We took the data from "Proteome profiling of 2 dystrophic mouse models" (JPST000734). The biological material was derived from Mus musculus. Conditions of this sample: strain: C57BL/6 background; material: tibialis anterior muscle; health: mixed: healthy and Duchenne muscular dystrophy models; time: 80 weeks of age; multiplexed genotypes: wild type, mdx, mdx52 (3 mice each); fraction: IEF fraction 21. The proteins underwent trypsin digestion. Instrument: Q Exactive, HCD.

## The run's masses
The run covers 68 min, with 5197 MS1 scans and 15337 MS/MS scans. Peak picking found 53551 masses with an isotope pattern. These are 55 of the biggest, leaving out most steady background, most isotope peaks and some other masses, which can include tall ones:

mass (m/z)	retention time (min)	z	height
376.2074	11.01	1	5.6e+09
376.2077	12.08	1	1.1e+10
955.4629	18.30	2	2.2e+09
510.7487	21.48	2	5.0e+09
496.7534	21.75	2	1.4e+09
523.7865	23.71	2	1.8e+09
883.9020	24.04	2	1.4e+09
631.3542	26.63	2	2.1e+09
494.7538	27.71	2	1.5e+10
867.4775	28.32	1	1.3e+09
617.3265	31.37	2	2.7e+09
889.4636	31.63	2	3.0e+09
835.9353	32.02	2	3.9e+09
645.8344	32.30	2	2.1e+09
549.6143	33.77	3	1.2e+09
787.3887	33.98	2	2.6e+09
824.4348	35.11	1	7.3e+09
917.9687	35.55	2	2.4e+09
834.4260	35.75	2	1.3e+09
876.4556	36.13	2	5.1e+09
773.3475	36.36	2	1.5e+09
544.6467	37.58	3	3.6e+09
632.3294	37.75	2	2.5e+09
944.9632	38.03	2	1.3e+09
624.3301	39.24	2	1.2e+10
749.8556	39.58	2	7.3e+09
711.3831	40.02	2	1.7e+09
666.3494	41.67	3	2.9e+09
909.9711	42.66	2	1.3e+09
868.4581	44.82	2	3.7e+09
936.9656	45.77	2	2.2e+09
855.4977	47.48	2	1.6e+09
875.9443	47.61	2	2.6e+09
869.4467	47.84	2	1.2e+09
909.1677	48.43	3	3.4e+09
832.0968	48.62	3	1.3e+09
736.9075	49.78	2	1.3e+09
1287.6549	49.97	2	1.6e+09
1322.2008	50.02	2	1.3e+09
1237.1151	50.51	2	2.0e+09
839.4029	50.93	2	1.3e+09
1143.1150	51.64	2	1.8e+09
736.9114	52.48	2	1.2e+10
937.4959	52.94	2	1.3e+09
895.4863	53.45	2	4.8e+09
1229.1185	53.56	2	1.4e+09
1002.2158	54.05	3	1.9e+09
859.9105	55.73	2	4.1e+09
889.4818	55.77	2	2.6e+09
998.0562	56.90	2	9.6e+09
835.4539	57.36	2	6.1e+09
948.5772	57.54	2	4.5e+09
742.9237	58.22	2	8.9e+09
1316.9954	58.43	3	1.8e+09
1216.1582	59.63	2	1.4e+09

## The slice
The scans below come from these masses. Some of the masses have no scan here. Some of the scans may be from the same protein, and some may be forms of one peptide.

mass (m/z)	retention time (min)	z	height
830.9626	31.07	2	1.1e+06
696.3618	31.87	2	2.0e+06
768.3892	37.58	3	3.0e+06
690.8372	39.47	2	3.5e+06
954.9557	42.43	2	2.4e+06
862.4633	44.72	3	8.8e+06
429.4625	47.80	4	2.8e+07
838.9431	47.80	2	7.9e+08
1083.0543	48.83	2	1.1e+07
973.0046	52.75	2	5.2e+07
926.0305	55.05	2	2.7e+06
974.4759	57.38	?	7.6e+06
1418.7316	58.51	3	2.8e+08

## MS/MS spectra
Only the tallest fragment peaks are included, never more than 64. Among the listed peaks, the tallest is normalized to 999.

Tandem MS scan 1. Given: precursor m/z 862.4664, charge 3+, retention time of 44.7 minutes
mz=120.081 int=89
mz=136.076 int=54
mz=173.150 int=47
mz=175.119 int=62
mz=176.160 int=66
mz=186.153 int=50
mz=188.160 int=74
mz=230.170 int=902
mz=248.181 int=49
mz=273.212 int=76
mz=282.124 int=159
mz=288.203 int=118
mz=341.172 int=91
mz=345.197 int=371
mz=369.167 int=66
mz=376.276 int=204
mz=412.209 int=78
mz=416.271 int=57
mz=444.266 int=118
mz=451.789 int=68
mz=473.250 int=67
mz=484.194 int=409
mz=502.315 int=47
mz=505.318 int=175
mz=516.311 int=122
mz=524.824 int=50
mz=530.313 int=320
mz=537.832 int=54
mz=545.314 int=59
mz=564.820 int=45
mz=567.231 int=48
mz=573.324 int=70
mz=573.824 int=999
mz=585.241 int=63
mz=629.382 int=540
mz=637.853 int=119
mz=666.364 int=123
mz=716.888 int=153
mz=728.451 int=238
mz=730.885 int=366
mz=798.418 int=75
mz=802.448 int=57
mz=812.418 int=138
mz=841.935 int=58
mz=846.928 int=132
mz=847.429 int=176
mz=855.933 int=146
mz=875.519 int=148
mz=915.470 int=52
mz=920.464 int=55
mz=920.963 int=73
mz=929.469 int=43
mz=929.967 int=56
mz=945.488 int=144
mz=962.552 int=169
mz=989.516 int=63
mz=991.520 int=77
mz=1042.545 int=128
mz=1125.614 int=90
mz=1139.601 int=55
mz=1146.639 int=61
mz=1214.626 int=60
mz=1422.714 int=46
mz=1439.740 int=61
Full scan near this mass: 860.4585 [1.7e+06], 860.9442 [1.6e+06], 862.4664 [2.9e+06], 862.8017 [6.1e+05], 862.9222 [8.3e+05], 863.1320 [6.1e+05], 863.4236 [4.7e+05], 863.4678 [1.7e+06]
Proposed peptides:
- (+229.16)-DVTK(+229.16)EDQGEYSFVVD(-18.01)GK(+229.16) | fairly high, 90%
Protein: Titin (Ttn, A2ASS6)
Labelled peaks:
| m/z | ion |
|---|---|
| 120.081 | imm(F) |
| 136.076 | imm(Y) |
| 230.170 | whole tag |
| 345.197 | b1 |
| 376.276 | y1 |
| 416.271 | a2 |
| 444.266 | b2 |
| 451.789 | b4 2+ |
| 516.311 | b5 2+ |
| 530.313 | y3 |
| 545.314 | b3 |
| 564.820 | b6-H2O 2+ |
| 573.824 | b6 2+ |
| 629.382 | y4 |
| 637.853 | b7 2+ |
| 666.364 | b8 2+ |
| 728.451 | y5 |
| 730.885 | b9 2+ |
| 812.418 | b10 2+ |
| 846.928 | b11-H2O 2+ |
| 847.429 | b11-H2O 2+ isotope |
| 855.933 | b11 2+ |
| 875.519 | y6 |
| 920.464 | b12-H2O 2+ |
| 920.963 | b12-H2O 2+ isotope |
| 929.469 | b12 2+ |
| 929.967 | b12 2+ isotope |
| 962.552 | y7 |
| 1125.614 | y8 |
| 1146.639 | b6 |
| 1422.714 | y11-NH3 |
| 1439.740 | y11 |

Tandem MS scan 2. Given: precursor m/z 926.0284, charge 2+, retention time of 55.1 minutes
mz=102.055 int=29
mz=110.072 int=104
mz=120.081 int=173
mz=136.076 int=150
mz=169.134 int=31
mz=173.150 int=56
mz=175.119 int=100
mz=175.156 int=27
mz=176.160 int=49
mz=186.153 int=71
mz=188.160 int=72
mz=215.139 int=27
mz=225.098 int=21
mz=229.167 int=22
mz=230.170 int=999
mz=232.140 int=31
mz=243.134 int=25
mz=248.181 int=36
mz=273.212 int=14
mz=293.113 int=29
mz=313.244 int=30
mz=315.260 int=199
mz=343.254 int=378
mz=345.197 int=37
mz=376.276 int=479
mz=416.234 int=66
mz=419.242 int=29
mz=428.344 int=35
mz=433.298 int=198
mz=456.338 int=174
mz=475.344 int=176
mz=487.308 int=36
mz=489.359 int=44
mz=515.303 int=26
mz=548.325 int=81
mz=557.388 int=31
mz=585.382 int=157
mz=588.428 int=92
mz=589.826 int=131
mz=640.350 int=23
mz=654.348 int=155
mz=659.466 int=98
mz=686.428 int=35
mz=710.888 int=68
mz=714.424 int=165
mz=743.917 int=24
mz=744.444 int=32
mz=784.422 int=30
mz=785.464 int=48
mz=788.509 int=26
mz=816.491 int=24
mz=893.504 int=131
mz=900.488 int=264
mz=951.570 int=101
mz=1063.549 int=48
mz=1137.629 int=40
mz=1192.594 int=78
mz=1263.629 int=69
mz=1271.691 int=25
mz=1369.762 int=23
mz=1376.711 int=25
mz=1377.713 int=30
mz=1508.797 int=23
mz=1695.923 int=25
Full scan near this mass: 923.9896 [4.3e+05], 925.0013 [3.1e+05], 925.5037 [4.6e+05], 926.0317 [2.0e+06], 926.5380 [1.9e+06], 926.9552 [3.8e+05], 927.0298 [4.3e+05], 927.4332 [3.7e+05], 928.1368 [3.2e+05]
Proposed peptides:
- (+229.16)-LLEEADYEALVK(+229.16) | high, 99%
Protein: Titin (Ttn, A2ASS6)
Labelled peaks:
| m/z | ion |
|---|---|
| 102.055 | imm(E) |
| 136.076 | imm(Y) |
| 215.139 | int. LE-CO |
| 230.170 | whole tag |
| 243.134 | int. LE |
| 293.113 | int. YE |
| 315.260 | a1 |
| 343.254 | b1 |
| 376.276 | y1 |
| 428.344 | a2 |
| 456.338 | b2 |
| 475.344 | y2 |
| 557.388 | a3 |
| 585.382 | b3 |
| 588.428 | y3 |
| 659.466 | y4 |
| 686.428 | a4 |
| 714.424 | b4 |
| 785.464 | b5 |
| 788.509 | y5 |
| 900.488 | b6 |
| 951.570 | y6 |
| 1063.549 | b7 |
| 1137.629 | y8 |
| 1192.594 | b8 |
| 1263.629 | b9 |
| 1376.711 | b10 |
| 1377.713 | y10-H2O |
| 1508.797 | y11 |

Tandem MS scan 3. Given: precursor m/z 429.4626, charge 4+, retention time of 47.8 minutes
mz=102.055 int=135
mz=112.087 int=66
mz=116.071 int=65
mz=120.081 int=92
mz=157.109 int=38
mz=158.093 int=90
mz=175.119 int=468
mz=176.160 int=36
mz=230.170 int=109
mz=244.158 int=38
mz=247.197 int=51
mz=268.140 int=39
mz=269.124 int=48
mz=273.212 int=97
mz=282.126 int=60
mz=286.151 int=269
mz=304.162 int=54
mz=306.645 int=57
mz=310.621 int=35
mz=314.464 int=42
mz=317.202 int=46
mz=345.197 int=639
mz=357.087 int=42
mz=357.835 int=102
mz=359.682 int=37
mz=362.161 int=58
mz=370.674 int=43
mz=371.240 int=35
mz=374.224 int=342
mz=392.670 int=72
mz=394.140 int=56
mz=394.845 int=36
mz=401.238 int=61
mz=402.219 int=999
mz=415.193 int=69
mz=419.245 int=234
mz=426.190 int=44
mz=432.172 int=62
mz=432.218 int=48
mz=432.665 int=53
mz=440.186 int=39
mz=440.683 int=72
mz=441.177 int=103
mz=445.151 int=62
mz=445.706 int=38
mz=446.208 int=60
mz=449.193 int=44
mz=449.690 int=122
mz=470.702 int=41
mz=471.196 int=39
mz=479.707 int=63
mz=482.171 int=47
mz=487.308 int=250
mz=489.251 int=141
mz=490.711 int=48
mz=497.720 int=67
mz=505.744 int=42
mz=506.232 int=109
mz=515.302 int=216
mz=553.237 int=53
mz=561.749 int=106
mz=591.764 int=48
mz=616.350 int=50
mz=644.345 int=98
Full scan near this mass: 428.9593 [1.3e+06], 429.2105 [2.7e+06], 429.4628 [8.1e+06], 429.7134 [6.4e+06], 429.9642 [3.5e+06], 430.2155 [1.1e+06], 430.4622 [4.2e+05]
Proposed peptides: no reliable match

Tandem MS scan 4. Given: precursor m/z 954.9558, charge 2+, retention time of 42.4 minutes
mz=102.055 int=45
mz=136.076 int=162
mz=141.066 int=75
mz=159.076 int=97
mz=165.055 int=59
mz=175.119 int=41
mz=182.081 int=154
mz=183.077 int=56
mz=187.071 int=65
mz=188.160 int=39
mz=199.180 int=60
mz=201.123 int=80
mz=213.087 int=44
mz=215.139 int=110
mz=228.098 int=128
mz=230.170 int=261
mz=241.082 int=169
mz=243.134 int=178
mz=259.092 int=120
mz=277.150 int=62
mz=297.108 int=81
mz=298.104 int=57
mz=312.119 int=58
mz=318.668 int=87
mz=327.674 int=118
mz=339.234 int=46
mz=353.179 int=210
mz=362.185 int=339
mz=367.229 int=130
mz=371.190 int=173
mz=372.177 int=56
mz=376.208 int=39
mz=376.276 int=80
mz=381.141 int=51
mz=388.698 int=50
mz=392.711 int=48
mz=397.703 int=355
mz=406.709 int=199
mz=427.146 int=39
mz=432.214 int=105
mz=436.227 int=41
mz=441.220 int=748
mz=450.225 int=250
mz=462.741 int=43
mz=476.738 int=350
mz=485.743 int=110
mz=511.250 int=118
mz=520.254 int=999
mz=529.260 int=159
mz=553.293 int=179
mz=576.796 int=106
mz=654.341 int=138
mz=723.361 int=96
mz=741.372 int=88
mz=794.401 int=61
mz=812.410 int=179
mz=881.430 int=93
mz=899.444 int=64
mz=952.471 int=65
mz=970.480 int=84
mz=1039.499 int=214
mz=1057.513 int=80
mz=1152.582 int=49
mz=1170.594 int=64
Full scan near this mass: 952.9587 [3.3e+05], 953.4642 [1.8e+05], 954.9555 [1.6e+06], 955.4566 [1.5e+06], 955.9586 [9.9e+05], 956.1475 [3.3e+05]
Proposed peptides:
- (+229.16)-HGETSASASLLEEADY | high, 99%
Protein: Titin (Ttn, A2ASS6)
Labelled peaks:
| m/z | ion |
|---|---|
| 102.055 | imm(E) |
| 136.076 | imm(Y) |
| 141.066 | int. SA-H2O |
| 159.076 | int. SA |
| 182.081 | y1 |
| 187.071 | int. GE |
| 201.123 | int. SL |
| 215.139 | int. LE-CO |
| 230.170 | whole tag |
| 241.082 | int. EE-H2O |
| 243.134 | int. LE |
| 259.092 | int. EE |
| 297.108 | y2 |
| 339.234 | a1 |
| 367.229 | b1 |
| 372.177 | int. LEE |
| 476.738 | b8-H2O 2+ |
| 485.743 | b8 2+ |
| 520.254 | b9-H2O 2+ |
| 529.260 | b9 2+ |
| 553.293 | b3 |
| 576.796 | b10-H2O 2+ |
| 654.341 | b4 |
| 723.361 | b5-H2O |
| 741.372 | b5 |
| 794.401 | b6-H2O |
| 812.410 | b6 |
| 881.430 | b7-H2O |
| 899.444 | b7 |
| 952.471 | b8-H2O |
| 970.480 | b8 |
| 1039.499 | b9-H2O |
| 1057.513 | b9 |
| 1152.582 | b10-H2O |
| 1170.594 | b10 |

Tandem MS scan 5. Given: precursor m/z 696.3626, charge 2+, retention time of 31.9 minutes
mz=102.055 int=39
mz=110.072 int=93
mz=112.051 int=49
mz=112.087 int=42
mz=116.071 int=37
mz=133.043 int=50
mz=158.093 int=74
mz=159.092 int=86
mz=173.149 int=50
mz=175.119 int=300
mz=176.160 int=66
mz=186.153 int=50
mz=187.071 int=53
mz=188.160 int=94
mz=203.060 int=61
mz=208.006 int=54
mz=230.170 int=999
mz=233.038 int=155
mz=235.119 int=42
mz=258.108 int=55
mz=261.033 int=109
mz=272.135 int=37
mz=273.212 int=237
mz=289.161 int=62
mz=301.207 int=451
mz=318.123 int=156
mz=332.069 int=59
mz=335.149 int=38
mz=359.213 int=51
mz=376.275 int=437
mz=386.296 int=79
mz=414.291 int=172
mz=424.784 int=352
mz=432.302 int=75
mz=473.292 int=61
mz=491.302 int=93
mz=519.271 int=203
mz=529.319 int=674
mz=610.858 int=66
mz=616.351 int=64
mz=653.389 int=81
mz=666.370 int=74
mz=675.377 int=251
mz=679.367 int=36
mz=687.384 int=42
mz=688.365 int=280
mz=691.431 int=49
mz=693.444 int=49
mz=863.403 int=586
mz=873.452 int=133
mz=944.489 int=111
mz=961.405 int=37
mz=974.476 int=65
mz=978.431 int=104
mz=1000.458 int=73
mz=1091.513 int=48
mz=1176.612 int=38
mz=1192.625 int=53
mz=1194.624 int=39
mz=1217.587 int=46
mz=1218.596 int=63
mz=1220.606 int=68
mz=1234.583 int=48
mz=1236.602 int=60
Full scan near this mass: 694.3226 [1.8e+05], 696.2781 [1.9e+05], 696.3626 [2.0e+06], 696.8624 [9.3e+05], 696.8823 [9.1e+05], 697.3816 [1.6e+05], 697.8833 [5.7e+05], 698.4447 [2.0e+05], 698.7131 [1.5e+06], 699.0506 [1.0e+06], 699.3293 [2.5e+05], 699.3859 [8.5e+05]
Proposed peptides:
- (+229.16)-ALN(+0.98)SAGEAIC(+57.02)R | high, 99%
Protein: a variant or close relative of Titin (Ttn, A2ASS6)
Labelled peaks:
| m/z | ion |
|---|---|
| 102.055 | imm(E) |
| 112.087 | imm(R-NH3) |
| 133.043 | imm(C(cam)) |
| 158.093 | y1-NH3 |
| 175.119 | y1 |
| 187.071 | int. GE |
| 230.170 | whole tag |
| 258.108 | int. AGE |
| 273.212 | a1 |
| 301.207 | b1 |
| 318.123 | y2-NH3 |
| 335.149 | y2 |
| 386.296 | a2 |
| 414.291 | b2 |
| 519.271 | y4 |
| 529.319 | b3 |
| 616.351 | b4 |
| 687.384 | b5 |
| 863.403 | y8 |
| 873.452 | b7 |
| 944.489 | b8 |
| 961.405 | y9-NH3 |
| 978.431 | y9 |
| 1091.513 | y10 |

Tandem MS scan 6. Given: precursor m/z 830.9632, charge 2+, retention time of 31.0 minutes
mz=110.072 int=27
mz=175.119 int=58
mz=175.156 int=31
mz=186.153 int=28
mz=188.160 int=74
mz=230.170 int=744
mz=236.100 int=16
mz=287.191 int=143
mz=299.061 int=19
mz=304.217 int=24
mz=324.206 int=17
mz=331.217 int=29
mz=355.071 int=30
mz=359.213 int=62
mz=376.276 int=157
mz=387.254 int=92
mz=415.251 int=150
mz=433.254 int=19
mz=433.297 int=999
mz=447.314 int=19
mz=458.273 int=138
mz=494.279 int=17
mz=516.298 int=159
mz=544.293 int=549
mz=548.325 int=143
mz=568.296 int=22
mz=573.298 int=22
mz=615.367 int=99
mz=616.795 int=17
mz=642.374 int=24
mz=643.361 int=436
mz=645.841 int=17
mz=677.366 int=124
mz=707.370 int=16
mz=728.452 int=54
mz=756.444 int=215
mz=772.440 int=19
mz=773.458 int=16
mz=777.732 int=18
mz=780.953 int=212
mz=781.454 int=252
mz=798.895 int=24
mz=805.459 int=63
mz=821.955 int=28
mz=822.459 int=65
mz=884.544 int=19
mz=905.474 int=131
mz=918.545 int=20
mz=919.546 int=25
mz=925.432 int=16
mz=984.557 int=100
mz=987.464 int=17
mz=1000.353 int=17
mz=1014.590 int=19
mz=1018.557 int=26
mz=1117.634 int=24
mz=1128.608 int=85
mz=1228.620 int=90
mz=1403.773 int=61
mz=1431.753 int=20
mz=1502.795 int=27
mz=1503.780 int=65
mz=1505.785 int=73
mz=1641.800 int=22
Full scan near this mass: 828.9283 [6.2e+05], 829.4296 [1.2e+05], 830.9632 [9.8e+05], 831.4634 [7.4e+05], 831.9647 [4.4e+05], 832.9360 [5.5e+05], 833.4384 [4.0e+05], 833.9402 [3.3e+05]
Proposed peptides:
- (+229.16)-GQEVIK(+100.02)EDGK(+229.16) | fairly high, 90%
Protein: Titin (Ttn, A2ASS6)
Labelled peaks:
| m/z | ion |
|---|---|
| 230.170 | whole tag |
| 287.191 | b1 |
| 376.276 | y1 |
| 387.254 | a2 |
| 415.251 | b2 |
| 433.297 | y2 |
| 516.298 | a3 |
| 544.293 | b3 |
| 548.325 | y3 |
| 615.367 | a4 |
| 643.361 | b4 |
| 677.366 | y4 |
| 728.452 | a5 |
| 756.444 | b5 |
| 821.955 | precursor-H2O 2+ |
| 905.474 | y5 |
| 984.557 | b6 |
| 1018.557 | y6 |
| 1117.634 | y7 |
| 1228.620 | b8 |

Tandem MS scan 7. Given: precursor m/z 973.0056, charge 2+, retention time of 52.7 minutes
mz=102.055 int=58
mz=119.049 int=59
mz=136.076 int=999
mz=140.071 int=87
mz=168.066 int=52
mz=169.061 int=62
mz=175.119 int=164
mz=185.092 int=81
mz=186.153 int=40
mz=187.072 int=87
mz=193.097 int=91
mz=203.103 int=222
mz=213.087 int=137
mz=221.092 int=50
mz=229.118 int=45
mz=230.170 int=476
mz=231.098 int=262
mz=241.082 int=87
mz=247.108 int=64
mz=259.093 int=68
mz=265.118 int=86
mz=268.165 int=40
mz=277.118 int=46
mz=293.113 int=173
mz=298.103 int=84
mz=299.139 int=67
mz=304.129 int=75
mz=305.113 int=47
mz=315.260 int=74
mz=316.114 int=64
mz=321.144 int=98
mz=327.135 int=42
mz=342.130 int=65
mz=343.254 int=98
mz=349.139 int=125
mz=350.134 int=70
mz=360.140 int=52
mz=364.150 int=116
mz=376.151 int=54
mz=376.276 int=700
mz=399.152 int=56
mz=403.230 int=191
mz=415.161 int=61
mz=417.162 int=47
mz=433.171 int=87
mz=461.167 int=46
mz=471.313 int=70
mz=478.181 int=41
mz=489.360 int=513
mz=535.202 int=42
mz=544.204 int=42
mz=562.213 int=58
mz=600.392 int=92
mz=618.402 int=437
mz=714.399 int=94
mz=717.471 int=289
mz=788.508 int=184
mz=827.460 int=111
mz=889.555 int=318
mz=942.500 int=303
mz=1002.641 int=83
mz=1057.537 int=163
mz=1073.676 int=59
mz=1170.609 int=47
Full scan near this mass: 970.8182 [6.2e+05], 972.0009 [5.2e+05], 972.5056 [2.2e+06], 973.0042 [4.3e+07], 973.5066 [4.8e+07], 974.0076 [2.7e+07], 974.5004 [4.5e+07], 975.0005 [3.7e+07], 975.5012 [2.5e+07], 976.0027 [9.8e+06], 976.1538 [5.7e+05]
Proposed peptides:
- TEEGYYEAITAVELK(+229.16) | high, 99%
Protein: Titin (Ttn, A2ASS6)
Labelled peaks:
| m/z | ion |
|---|---|
| 102.055 | imm(E) |
| 136.076 | imm(Y) |
| 169.061 | int. EG-H2O |
| 187.072 | int. EG |
| 193.097 | int. GY-CO |
| 203.103 | a2 |
| 213.087 | b2-H2O |
| 221.092 | int. GY |
| 229.118 | int. VE |
| 230.170 | whole tag |
| 231.098 | b2 |
| 241.082 | int. EE-H2O |
| 259.093 | int. EE |
| 265.118 | int. YE-CO |
| 293.113 | int. YE |
| 298.103 | int. EEG-H2O |
| 299.139 | int. YY-CO |
| 316.114 | int. EEG |
| 327.135 | int. YY |
| 342.130 | b3-H2O |
| 350.134 | int. EGY |
| 360.140 | b3 |
| 364.150 | int. YEA |
| 376.276 | y1 |
| 399.152 | b4-H2O |
| 417.162 | b4 |
| 489.360 | y2 |
| 562.213 | b5-H2O |
| 600.392 | y3-H2O |
| 618.402 | y3 |
| 717.471 | y4 |
| 788.508 | y5 |
| 889.555 | y6 |
| 1002.641 | y7 |
| 1073.676 | y8 |

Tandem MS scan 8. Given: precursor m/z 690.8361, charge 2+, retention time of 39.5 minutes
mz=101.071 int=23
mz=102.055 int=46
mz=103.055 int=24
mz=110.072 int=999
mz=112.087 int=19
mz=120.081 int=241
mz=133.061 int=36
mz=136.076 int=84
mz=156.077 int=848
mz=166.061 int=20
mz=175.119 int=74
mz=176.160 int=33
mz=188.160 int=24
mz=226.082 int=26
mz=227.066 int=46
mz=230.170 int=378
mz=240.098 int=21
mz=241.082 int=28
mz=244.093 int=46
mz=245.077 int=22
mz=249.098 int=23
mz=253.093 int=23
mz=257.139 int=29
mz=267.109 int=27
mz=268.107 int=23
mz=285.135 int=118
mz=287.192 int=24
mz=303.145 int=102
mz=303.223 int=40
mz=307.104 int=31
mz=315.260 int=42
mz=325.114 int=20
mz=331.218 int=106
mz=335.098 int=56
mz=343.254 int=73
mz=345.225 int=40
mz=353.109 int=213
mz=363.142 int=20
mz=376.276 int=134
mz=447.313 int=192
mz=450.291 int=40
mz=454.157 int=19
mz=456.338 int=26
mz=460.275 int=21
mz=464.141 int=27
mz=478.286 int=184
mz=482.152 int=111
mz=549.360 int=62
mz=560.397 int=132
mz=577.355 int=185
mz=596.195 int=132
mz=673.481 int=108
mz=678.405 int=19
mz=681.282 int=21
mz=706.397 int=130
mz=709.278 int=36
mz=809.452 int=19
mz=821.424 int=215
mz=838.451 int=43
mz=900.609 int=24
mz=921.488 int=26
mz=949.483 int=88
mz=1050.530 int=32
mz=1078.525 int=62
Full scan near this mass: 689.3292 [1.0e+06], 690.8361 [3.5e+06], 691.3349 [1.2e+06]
Proposed peptides:
- (+229.16)-TFVEDQEFH | high, 99%
Protein: Titin (Ttn, A2ASS6)
Labelled peaks:
| m/z | ion |
|---|---|
| 101.071 | imm(Q) |
| 102.055 | imm(E) |
| 110.072 | imm(H) |
| 120.081 | imm(F) |
| 156.077 | y1 |
| 227.066 | int. ED-H2O |
| 230.170 | whole tag |
| 244.093 | int. DQ |
| 245.077 | int. ED |
| 285.135 | y2-H2O |
| 303.145 | y2 |
| 303.223 | a1 |
| 331.218 | b1 |
| 450.291 | a2 |
| 460.275 | b2-H2O |
| 478.286 | b2 |
| 549.360 | a3 |
| 577.355 | b3 |
| 678.405 | a4 |
| 706.397 | b4 |
| 821.424 | b5 |
| 921.488 | a6 |
| 949.483 | b6 |
| 1050.530 | a7 |
| 1078.525 | b7 |

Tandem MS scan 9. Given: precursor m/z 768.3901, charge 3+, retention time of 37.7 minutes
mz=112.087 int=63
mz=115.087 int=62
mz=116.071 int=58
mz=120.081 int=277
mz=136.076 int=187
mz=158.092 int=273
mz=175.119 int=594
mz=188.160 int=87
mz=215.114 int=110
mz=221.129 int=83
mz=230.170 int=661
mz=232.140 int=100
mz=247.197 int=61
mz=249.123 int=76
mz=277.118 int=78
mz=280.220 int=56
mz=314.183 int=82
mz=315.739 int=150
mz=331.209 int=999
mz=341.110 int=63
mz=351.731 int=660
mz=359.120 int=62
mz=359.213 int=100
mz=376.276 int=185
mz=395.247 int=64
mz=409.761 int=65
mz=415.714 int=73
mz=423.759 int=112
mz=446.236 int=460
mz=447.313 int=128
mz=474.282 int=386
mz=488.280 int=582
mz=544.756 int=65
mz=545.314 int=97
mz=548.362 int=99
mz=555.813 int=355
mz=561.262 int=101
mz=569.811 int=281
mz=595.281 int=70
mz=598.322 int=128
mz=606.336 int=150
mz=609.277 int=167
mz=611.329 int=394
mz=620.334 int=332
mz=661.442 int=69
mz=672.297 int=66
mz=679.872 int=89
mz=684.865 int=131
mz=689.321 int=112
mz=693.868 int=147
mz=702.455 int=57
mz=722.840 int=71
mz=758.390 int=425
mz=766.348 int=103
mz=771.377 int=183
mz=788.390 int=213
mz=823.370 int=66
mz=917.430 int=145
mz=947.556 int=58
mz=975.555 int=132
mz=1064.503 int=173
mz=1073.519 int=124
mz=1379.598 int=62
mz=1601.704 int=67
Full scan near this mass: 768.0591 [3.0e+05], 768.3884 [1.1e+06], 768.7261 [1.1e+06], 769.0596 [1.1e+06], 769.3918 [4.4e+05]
Proposed peptides:
- (+229.16)-K(+229.16)DSGEYTFEVQN(+0.98)DVGR | high, 99%
Protein: Titin (Ttn, A2ASS6)
Labelled peaks:
| m/z | ion |
|---|---|
| 112.087 | imm(R-NH3) |
| 120.081 | imm(F) |
| 136.076 | imm(Y) |
| 158.092 | y1-NH3 |
| 175.119 | y1 |
| 215.114 | y2-NH3 |
| 221.129 | int. TF-CO |
| 230.170 | whole tag |
| 232.140 | y2 |
| 249.123 | int. TF |
| 277.118 | int. FE |
| 314.183 | y3-NH3 |
| 331.209 | y3 |
| 351.731 | b2 2+ |
| 359.120 | int. QN(+0.98)D |
| 395.247 | b3 2+ |
| 423.759 | b4 2+ |
| 446.236 | y4 |
| 488.280 | b5 2+ |
| 561.262 | y5 |
| 569.811 | b6 2+ |
| 611.329 | b7-H2O 2+ |
| 620.334 | b7 2+ |
| 672.297 | y6-NH3 |
| 684.865 | b8-H2O 2+ |
| 689.321 | y6 |
| 693.868 | b8 2+ |
| 702.455 | b2 |
| 758.390 | b9 2+ |
| 788.390 | y7 |
| 917.430 | y8 |
| 947.556 | a5 |
| 975.555 | b5 |
| 1064.503 | y9 |
| 1601.704 | y14 |

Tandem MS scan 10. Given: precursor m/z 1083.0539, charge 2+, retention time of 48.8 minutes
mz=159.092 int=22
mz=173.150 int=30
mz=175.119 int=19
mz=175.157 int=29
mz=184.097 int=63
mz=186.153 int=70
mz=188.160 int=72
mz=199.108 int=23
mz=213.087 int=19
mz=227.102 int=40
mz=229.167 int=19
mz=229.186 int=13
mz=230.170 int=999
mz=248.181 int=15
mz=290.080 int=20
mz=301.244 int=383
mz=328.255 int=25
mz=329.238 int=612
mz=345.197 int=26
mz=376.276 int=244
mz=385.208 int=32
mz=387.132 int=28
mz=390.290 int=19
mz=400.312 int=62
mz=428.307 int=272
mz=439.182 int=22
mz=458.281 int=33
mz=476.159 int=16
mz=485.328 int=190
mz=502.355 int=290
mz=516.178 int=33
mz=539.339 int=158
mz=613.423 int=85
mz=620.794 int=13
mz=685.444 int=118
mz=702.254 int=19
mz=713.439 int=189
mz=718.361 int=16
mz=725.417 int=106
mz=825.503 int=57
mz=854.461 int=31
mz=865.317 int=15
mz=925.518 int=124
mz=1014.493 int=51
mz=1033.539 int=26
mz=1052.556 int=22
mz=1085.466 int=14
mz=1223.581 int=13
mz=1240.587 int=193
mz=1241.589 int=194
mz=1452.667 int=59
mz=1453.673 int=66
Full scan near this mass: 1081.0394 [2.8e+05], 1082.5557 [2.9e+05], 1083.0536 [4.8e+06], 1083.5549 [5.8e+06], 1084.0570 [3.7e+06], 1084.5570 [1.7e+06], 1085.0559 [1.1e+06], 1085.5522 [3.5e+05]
Proposed peptides:
- (+229.16)-VVGK(+100.02)PDPEC(+57.02)EWYK(+229.16) | fairly high, 90%
Protein: Titin (Ttn, A2ASS6)
Labelled peaks:
| m/z | ion |
|---|---|
| 159.092 | imm(W) |
| 199.108 | int. PE-CO |
| 213.087 | int. PD |
| 227.102 | int. PE |
| 230.170 | whole tag |
| 290.080 | int. EC(+57.02) |
| 301.244 | a1 |
| 329.238 | b1 |
| 376.276 | y1 |
| 385.208 | int. VGK(+100.02) |
| 387.132 | int. PEC(+57.02) |
| 400.312 | a2 |
| 428.307 | b2 |
| 439.182 | int. PDPE |
| 476.159 | int. C(+57.02)EW |
| 485.328 | b3 |
| 516.178 | int. PEC(+57.02)E |
| 539.339 | y2 |
| 620.794 | y7 2+ |
| 685.444 | a4 |
| 702.254 | int. PEC(+57.02)EW |
| 713.439 | b4 |
| 725.417 | y3 |
| 854.461 | y4 |
| 865.317 | int. PEC(+57.02)EWY |
| 925.518 | b6 |
| 1014.493 | y5 |
| 1240.587 | y7 |
| 1241.589 | y7 isotope |
| 1452.667 | y9 |
| 1453.673 | y9 isotope |

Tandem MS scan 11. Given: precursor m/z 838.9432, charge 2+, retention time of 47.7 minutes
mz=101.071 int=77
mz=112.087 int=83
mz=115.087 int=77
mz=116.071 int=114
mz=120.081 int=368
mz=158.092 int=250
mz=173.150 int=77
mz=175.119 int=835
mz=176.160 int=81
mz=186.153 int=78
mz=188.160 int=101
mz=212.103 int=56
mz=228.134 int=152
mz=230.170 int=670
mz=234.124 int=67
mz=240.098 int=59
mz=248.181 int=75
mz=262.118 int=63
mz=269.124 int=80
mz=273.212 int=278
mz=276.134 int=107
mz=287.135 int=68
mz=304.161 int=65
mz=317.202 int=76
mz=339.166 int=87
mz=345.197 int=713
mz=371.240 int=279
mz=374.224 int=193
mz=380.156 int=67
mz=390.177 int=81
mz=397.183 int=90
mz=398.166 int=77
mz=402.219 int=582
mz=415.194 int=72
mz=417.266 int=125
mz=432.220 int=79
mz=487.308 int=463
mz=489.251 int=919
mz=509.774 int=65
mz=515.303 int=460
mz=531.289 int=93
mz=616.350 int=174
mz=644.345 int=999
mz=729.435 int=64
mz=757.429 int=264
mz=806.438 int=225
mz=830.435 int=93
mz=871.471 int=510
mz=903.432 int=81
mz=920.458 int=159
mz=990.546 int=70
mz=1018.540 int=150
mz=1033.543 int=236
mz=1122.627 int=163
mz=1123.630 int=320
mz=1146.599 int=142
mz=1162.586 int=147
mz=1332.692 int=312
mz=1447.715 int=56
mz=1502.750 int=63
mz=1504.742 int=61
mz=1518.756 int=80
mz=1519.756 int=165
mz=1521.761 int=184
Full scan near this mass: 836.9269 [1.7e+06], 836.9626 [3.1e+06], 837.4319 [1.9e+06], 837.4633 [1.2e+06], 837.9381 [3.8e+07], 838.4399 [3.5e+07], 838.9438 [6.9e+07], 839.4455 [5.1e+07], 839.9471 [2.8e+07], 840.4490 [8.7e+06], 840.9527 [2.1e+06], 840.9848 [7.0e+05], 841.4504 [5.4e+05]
Proposed peptides:
- (+229.16)-DGIEINFQVQER | high, 99%
Protein: Titin (Ttn, A2ASS6)
Labelled peaks:
| m/z | ion |
|---|---|
| 101.071 | imm(Q) |
| 112.087 | imm(R-NH3) |
| 120.081 | imm(F) |
| 158.092 | y1-NH3 |
| 175.119 | y1 |
| 228.134 | int. IN |
| 230.170 | whole tag |
| 234.124 | int. NF-CO |
| 262.118 | int. NF |
| 276.134 | int. FQ |
| 287.135 | y2-NH3 |
| 304.161 | y2 |
| 317.202 | a1 |
| 345.197 | b1 |
| 374.224 | a2 |
| 390.177 | int. NFQ |
| 402.219 | b2 |
| 415.194 | y3-NH3 |
| 432.220 | y3 |
| 487.308 | a3 |
| 515.303 | b3 |
| 531.289 | y4 |
| 616.350 | a4 |
| 644.345 | b4 |
| 729.435 | a5 |
| 757.429 | b5 |
| 830.435 | precursor-NH3 2+ |
| 871.471 | b6 |
| 903.432 | y7-NH3 |
| 920.458 | y7 |
| 990.546 | a7 |
| 1018.540 | b7 |
| 1033.543 | y8 |
| 1146.599 | b8 |
| 1162.586 | y9 |
| 1332.692 | y11 |

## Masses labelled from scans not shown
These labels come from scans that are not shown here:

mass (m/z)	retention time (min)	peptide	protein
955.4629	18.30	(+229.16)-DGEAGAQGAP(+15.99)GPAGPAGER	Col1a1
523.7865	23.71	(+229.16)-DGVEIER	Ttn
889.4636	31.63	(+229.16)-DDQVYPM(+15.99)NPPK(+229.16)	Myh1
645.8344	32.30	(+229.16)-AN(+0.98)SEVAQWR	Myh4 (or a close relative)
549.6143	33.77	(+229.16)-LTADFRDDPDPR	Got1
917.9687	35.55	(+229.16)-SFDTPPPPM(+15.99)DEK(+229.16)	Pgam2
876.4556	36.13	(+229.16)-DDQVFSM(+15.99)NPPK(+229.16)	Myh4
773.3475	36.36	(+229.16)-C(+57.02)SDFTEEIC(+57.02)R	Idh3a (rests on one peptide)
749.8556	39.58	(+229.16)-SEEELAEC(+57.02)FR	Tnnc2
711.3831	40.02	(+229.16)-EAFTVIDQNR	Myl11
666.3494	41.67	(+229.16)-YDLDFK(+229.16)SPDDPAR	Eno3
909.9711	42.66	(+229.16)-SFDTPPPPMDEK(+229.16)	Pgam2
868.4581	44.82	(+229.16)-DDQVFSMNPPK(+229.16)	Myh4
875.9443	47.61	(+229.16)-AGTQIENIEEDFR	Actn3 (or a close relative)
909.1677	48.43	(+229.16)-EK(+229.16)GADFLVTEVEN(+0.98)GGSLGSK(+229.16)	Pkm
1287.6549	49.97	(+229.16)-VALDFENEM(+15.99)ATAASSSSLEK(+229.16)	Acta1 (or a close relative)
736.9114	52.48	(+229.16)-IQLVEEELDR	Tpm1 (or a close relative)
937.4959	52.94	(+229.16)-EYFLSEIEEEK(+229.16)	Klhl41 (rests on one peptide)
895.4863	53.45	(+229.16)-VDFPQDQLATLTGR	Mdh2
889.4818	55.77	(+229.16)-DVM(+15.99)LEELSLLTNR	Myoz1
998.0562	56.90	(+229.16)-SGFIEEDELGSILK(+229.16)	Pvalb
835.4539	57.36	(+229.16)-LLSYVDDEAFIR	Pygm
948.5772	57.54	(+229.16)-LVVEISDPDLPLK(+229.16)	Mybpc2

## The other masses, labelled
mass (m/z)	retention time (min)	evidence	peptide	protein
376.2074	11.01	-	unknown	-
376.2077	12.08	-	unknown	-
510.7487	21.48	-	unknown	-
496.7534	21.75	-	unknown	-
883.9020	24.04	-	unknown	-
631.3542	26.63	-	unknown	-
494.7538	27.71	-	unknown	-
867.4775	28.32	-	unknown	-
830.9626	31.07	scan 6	(+229.16)-GQEVIK(+100.02)EDGK(+229.16)	Ttn
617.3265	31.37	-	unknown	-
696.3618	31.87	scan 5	(+229.16)-ALN(+0.98)SAGEAIC(+57.02)R	a variant or close relative of Ttn
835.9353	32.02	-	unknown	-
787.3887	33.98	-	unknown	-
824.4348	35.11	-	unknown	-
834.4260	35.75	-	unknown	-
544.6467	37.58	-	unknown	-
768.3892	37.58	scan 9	(+229.16)-K(+229.16)DSGEYTFEVQN(+0.98)DVGR	Ttn
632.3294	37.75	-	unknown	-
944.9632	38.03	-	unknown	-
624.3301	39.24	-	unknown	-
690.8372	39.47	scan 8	(+229.16)-TFVEDQEFH	Ttn
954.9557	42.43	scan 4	(+229.16)-HGETSASASLLEEADY	Ttn
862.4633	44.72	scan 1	(+229.16)-DVTK(+229.16)EDQGEYSFVVD(-18.01)GK(+229.16)	Ttn
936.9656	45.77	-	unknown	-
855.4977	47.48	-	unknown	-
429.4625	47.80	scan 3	unknown	-
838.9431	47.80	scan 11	(+229.16)-DGIEINFQVQER	Ttn
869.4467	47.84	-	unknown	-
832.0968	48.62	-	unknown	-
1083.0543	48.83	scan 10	(+229.16)-VVGK(+100.02)PDPEC(+57.02)EWYK(+229.16)	Ttn
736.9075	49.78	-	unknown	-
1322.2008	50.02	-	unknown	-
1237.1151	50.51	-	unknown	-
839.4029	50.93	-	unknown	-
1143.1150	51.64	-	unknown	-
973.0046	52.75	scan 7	TEEGYYEAITAVELK(+229.16)	Ttn
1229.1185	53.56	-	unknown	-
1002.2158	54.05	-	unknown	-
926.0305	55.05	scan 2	(+229.16)-LLEEADYEALVK(+229.16)	Ttn
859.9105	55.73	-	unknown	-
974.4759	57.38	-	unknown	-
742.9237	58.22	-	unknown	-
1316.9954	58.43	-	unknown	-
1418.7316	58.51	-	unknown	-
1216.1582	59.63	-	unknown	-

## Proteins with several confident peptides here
- Scans 1, 2, 4, 5, 6, 7, 8, 9, 10 and 11: 10 peptides of Titin (Ttn, A2ASS6) or of its close relatives.